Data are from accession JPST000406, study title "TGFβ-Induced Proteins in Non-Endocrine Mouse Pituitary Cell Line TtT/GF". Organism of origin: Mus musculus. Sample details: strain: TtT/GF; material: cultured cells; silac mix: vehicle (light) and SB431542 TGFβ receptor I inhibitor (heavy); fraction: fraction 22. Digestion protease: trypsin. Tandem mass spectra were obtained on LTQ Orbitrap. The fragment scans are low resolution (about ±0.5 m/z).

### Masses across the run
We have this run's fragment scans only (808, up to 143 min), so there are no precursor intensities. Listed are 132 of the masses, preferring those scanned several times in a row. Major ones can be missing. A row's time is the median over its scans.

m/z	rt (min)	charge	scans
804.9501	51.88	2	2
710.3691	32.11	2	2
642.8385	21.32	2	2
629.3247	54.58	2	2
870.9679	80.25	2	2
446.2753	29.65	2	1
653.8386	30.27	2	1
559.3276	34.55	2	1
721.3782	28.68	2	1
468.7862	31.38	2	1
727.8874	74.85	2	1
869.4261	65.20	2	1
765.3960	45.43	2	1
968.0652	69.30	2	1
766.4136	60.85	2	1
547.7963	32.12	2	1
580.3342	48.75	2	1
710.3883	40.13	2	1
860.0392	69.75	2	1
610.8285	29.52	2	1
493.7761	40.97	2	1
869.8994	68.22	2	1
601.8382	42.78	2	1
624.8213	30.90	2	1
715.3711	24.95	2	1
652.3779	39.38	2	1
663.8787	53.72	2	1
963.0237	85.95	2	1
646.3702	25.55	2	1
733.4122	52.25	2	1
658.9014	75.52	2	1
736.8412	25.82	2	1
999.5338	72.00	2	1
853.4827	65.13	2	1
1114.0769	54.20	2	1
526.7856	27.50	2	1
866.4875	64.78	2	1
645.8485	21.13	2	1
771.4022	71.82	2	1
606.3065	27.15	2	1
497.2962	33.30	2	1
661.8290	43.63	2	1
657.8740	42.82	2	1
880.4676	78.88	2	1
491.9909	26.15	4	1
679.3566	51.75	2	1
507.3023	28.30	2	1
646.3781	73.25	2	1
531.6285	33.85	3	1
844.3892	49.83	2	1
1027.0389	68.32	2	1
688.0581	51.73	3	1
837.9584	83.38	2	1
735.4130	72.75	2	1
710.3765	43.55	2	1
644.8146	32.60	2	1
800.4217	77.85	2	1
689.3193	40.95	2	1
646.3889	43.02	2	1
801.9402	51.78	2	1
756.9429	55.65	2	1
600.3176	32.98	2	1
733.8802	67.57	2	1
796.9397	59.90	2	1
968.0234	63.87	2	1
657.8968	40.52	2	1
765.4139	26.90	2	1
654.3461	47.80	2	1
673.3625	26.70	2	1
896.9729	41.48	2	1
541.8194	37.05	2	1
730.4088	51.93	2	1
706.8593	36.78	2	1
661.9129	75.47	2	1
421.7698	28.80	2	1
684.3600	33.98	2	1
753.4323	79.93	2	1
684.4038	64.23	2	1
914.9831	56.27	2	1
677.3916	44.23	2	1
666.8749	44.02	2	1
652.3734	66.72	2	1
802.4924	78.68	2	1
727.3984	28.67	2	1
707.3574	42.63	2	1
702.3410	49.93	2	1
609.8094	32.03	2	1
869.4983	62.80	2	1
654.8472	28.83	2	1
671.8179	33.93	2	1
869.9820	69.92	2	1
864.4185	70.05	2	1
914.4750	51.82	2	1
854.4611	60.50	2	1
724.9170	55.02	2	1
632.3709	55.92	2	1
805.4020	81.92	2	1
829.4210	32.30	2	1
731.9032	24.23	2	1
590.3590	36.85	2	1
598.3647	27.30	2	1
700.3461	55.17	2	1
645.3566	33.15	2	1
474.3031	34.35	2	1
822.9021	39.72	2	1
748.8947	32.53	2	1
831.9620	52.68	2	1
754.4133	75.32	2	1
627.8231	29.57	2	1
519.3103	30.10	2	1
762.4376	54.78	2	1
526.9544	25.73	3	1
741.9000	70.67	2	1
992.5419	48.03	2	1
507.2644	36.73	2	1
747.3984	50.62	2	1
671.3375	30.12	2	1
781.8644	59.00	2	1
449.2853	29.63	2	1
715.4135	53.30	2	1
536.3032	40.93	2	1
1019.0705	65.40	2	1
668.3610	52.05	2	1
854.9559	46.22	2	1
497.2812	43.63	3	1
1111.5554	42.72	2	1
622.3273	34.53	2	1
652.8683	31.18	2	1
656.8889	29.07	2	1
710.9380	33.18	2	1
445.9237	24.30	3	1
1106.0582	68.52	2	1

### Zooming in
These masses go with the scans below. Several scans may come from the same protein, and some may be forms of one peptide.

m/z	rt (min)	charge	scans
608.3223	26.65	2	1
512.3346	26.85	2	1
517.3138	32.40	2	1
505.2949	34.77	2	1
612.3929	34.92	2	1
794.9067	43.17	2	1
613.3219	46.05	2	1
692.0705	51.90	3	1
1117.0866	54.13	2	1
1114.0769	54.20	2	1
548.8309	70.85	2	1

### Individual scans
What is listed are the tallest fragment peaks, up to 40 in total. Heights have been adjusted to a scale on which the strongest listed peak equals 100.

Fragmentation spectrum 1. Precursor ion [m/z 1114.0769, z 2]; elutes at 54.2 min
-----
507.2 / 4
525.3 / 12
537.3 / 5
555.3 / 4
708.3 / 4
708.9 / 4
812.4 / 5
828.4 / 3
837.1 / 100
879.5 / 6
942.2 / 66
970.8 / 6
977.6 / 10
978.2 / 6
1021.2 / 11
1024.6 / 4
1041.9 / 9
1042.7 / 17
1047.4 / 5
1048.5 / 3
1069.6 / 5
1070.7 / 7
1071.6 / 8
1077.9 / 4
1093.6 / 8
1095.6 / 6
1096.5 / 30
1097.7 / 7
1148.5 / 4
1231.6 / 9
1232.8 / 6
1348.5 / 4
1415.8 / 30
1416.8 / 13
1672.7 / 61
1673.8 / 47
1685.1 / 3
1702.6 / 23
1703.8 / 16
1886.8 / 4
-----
Match: VSSAPIPC(+57.02)PSPSPAPSAVPSPPK
P(correct): 0.99
Lower-ranked matches: none found
What each peak is: y5-H2O at 507.2, y5 at 525.3, b6-H2O at 537.3, b6 at 555.3, y15++ at 708.3, b8 at 812.4, y17++ at 837.1, y9 at 879.5, y19++ at 942.2, y20++ at 977.6, y21++ at 1021.2, y11 at 1047.4, y11 isotope at 1048.5, b11 at 1093.6, y13 at 1231.6, b14 at 1348.5, y15 at 1415.8, y15 isotope at 1416.8, y17 at 1672.7, y17 isotope at 1673.8, b18 at 1702.6, b18 isotope at 1703.8, b20 at 1886.8

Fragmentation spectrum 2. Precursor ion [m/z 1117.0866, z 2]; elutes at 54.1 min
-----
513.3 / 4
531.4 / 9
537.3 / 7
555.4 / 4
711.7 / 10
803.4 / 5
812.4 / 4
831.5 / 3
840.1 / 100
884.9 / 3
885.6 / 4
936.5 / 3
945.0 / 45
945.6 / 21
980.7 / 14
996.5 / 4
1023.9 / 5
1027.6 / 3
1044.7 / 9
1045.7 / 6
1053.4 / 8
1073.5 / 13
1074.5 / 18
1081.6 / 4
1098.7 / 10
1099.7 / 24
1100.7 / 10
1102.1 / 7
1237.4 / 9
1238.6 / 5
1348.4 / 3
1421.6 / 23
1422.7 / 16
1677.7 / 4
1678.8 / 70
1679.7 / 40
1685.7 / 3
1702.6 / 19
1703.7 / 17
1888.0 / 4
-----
Compared with scan 1, the neutral mass is about 6.02 Da heavier. Shared peaks include scan 1's b6, b8, b14 and b18. Shifted by that mass: that scan's y5 to 531.4, y9 to 885.6, y11 to 1053.4, y13 to 1237.4, y15 to 1421.6.
Match: VSSAPIPC(+57.02)PSPSPAPSAVPSPPK(+6.02)
P(correct): 0.90
Lower-ranked matches: none found
What each peak is: y5-H2O at 513.3, y5 at 531.4, b6-H2O at 537.3, b6 at 555.4, y15++ at 711.7, b8 at 812.4, y17++ at 840.1, y9 at 885.6, y19++ at 945.0, y20++ at 980.7, b10 at 996.5, y21++ at 1023.9, y11 at 1053.4, y13 at 1237.4, b14 at 1348.4, y15 at 1421.6, y15 isotope at 1422.7, y17 at 1678.8, y17 isotope at 1679.7, b18-NH3 at 1685.7, b18 at 1702.6, b18 isotope at 1703.7

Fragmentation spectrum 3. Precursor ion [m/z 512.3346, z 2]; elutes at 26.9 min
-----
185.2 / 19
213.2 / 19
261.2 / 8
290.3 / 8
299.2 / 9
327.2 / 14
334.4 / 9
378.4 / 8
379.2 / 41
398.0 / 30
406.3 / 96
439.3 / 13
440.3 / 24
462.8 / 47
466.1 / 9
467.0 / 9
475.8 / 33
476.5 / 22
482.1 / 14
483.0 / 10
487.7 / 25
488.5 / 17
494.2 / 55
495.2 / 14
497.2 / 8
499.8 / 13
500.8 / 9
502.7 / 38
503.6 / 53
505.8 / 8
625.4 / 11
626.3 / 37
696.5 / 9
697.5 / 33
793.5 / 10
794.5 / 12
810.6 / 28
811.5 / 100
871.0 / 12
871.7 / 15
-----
Match: VLNALK(+6.02)PEK(+6.02)
P(correct): 0.99
Lower-ranked matches: none found
What each peak is: a2 at 185.2, b2 at 213.2, a3 at 299.2, b3 at 327.2, y3 at 379.2, y7++ at 406.3, y8++ at 462.8, precursor-H2O++ at 503.6, y5 at 626.3, y6 at 697.5, y7-H2O at 793.5, y7-NH3 at 794.5, y7 at 811.5

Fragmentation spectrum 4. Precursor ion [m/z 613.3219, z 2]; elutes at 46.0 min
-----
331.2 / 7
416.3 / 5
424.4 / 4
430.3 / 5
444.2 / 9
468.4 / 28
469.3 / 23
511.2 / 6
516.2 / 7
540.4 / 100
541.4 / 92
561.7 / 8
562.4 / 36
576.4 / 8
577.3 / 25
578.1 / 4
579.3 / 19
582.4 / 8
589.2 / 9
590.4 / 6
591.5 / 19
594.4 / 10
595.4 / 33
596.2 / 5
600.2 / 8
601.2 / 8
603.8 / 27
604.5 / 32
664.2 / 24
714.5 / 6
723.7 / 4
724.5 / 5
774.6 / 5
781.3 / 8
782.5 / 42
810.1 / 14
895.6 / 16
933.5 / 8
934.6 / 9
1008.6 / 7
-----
Match: GC(+57.02)LLYGPPGTGK(+6.02)
P(correct): 0.80
Lower-ranked matches: none found
What each peak is: b3 at 331.2, a4 at 416.3, b4 at 444.2, y6 at 562.4, a5 at 579.3, b5-H2O at 589.2, precursor-H2O++ at 604.5, b6 at 664.2, y8 at 782.5, y9 at 895.6, y10 at 1008.6

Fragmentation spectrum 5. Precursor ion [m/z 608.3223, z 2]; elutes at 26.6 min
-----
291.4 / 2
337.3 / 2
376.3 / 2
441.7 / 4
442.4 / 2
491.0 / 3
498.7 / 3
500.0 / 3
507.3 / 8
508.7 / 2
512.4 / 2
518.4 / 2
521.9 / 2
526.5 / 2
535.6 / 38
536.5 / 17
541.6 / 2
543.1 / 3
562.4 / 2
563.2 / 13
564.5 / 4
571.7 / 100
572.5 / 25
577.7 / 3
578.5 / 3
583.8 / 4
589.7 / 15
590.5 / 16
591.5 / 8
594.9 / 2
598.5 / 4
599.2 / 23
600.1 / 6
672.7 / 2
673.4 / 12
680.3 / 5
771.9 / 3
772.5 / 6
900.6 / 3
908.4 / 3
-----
Match: AMLQVHGGSGPR(+6.02)
P(correct): 0.99
Lower-ranked matches: none found
What each peak is: y7++ at 337.3, precursor-H2O++ at 599.2, y7 at 673.4, b6 at 680.3, y8 at 772.5, y9 at 900.6

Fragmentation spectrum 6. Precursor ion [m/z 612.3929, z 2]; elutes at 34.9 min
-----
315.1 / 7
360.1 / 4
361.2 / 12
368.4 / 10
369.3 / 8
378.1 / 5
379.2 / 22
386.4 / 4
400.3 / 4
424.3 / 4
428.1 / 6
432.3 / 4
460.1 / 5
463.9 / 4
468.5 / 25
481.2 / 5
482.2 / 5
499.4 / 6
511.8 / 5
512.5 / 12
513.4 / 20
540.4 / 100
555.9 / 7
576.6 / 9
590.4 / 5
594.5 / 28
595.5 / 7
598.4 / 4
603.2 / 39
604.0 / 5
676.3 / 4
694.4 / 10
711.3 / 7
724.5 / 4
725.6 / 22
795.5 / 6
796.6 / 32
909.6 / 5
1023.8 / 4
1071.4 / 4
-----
Match: LSNLALVK(+6.02)PEK(+6.02)
P(correct): 0.99
Lower-ranked matches: none found
What each peak is: b3 at 315.1, y3-H2O at 361.2, y3 at 379.2, a4 at 400.3, b4 at 428.1, b5-H2O at 481.2, b5-NH3 at 482.2, b5 at 499.4, y9++ at 512.5, y4 at 513.4, y10++ at 555.9, b6-H2O or y5-H2O at 594.5, precursor-H2O++ at 603.2, b7-NH3 at 694.4, b7 at 711.3, y6 at 725.6, y7 at 796.6, y8 at 909.6, y9 at 1023.8

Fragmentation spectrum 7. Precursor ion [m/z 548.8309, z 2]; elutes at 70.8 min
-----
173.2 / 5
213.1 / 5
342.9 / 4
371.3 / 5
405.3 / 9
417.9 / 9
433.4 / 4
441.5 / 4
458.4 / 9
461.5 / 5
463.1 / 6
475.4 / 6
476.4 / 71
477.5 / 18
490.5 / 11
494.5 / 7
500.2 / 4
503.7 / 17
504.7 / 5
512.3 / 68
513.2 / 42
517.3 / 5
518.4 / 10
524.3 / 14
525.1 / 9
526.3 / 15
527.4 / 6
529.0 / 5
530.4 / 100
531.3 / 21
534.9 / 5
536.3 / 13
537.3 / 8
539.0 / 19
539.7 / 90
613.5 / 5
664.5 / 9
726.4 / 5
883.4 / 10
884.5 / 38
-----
Match: unidentified

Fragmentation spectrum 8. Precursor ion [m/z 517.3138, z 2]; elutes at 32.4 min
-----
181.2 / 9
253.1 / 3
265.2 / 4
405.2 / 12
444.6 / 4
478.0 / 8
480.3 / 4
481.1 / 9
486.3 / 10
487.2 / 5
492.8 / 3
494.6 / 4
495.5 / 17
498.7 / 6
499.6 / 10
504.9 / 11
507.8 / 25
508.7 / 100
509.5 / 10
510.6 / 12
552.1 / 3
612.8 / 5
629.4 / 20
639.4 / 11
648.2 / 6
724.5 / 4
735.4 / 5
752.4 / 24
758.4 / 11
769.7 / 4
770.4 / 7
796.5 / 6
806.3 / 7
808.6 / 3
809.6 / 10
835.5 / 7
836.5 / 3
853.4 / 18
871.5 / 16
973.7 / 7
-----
Match: R(+6.02)LEAYLTR(+6.02)
P(correct): 0.99
Lower-ranked matches: none found
What each peak is: y1 at 181.2, y2-NH3 at 265.2, b3 at 405.2, precursor-H2O++ at 508.7, y5 at 629.4, b5 at 639.4, a6 at 724.5, b6-NH3 at 735.4, b6 at 752.4, y6 at 758.4, b7-H2O at 835.5, b7 at 853.4, y7 at 871.5

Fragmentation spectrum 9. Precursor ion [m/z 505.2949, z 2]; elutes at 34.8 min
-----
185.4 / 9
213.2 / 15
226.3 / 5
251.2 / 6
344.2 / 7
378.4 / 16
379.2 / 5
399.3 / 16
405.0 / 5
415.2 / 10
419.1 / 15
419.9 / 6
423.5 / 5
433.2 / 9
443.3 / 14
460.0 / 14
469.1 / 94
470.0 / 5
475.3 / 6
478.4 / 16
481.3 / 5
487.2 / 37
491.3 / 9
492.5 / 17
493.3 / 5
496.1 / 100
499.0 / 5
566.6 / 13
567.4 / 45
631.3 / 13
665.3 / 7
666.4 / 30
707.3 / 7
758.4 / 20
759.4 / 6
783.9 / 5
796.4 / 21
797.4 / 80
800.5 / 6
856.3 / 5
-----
Match: VIMVGSGGVGK(+6.02)
P(correct): 0.99
Lower-ranked matches: none found
What each peak is: b2 at 213.2, b3 at 344.2, y9++ at 399.3, a4 at 415.2, b4 at 443.3, precursor-H2O++ at 496.1, y7 at 567.4, y8 at 666.4, y9 at 797.4, b9 at 800.5

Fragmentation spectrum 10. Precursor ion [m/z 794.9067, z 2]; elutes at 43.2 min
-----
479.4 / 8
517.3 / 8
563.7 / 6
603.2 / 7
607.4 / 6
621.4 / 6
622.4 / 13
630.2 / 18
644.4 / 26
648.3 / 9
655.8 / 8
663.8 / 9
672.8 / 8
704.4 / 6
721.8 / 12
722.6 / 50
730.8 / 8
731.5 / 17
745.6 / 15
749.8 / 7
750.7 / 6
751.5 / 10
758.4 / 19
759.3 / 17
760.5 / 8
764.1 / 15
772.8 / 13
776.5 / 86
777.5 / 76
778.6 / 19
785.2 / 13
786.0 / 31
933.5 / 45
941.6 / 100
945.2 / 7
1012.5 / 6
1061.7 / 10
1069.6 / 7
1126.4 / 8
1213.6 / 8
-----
Match: MMLSGGAPLSPQTHR(+6.02)
P(correct): 0.99
Lower-ranked matches: none found
What each peak is: y11++ at 563.7, y12++ at 607.4, b7-H2O at 630.2, y5 at 644.4, b7 at 648.3, y13++ at 663.8, y6 at 731.5, b8 at 745.6, precursor-H2O++ at 786.0, y8 at 941.6, y9 at 1012.5, y10 at 1069.6, y11 at 1126.4, y12 at 1213.6

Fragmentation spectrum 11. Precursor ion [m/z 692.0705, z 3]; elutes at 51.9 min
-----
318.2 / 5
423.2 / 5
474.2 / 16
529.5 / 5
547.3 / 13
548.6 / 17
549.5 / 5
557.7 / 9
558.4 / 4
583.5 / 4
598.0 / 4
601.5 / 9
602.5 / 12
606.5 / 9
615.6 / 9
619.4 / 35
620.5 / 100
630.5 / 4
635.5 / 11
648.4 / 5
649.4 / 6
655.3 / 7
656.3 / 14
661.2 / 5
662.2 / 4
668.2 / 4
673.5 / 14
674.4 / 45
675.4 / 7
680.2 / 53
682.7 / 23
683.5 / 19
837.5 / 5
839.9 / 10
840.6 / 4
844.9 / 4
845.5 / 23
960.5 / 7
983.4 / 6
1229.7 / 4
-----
Match: EK(+6.02)PQALVTSPATPLPAGSGIK(+6.02)
P(correct): 0.90
Lower-ranked matches: none found
What each peak is: y7++ at 318.2, y10++ at 474.2, b10++ at 529.5, y12++ at 557.7, y13++ at 601.5, b12-H2O++ at 606.5, b12++ at 615.6, y7 at 635.5, y20+++ at 649.4, b6-NH3 at 656.3, b6 at 673.5, y9 at 845.5, b9 at 960.5, b12 at 1229.7

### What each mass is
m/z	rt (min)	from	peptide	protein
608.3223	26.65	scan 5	AMLQVHGGSGPR(+6.02)	Hspg2
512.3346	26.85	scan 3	VLNALK(+6.02)PEK(+6.02)	Mthfd1l
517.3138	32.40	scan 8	R(+6.02)LEAYLTR(+6.02)	Nes
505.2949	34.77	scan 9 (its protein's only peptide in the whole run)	VIMVGSGGVGK(+6.02)	Rala (or a close relative) (rests on one peptide)
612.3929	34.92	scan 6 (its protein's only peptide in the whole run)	LSNLALVK(+6.02)PEK(+6.02)	Pdcd5 (rests on one peptide)
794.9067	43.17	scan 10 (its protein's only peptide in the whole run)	MMLSGGAPLSPQTHR(+6.02)	Acsl4 (rests on one peptide)
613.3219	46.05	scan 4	GC(+57.02)LLYGPPGTGK(+6.02) (uncertain)	Psmc6, if the peptide is right
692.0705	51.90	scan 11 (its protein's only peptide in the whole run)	EK(+6.02)PQALVTSPATPLPAGSGIK(+6.02)	Cfdp1 (rests on one peptide)
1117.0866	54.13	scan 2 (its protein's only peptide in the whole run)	VSSAPIPC(+57.02)PSPSPAPSAVPSPPK(+6.02)	Bag3 (rests on one peptide)
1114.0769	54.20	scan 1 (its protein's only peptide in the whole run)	VSSAPIPC(+57.02)PSPSPAPSAVPSPPK	Bag3 (rests on one peptide)
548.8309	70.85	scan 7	unknown	-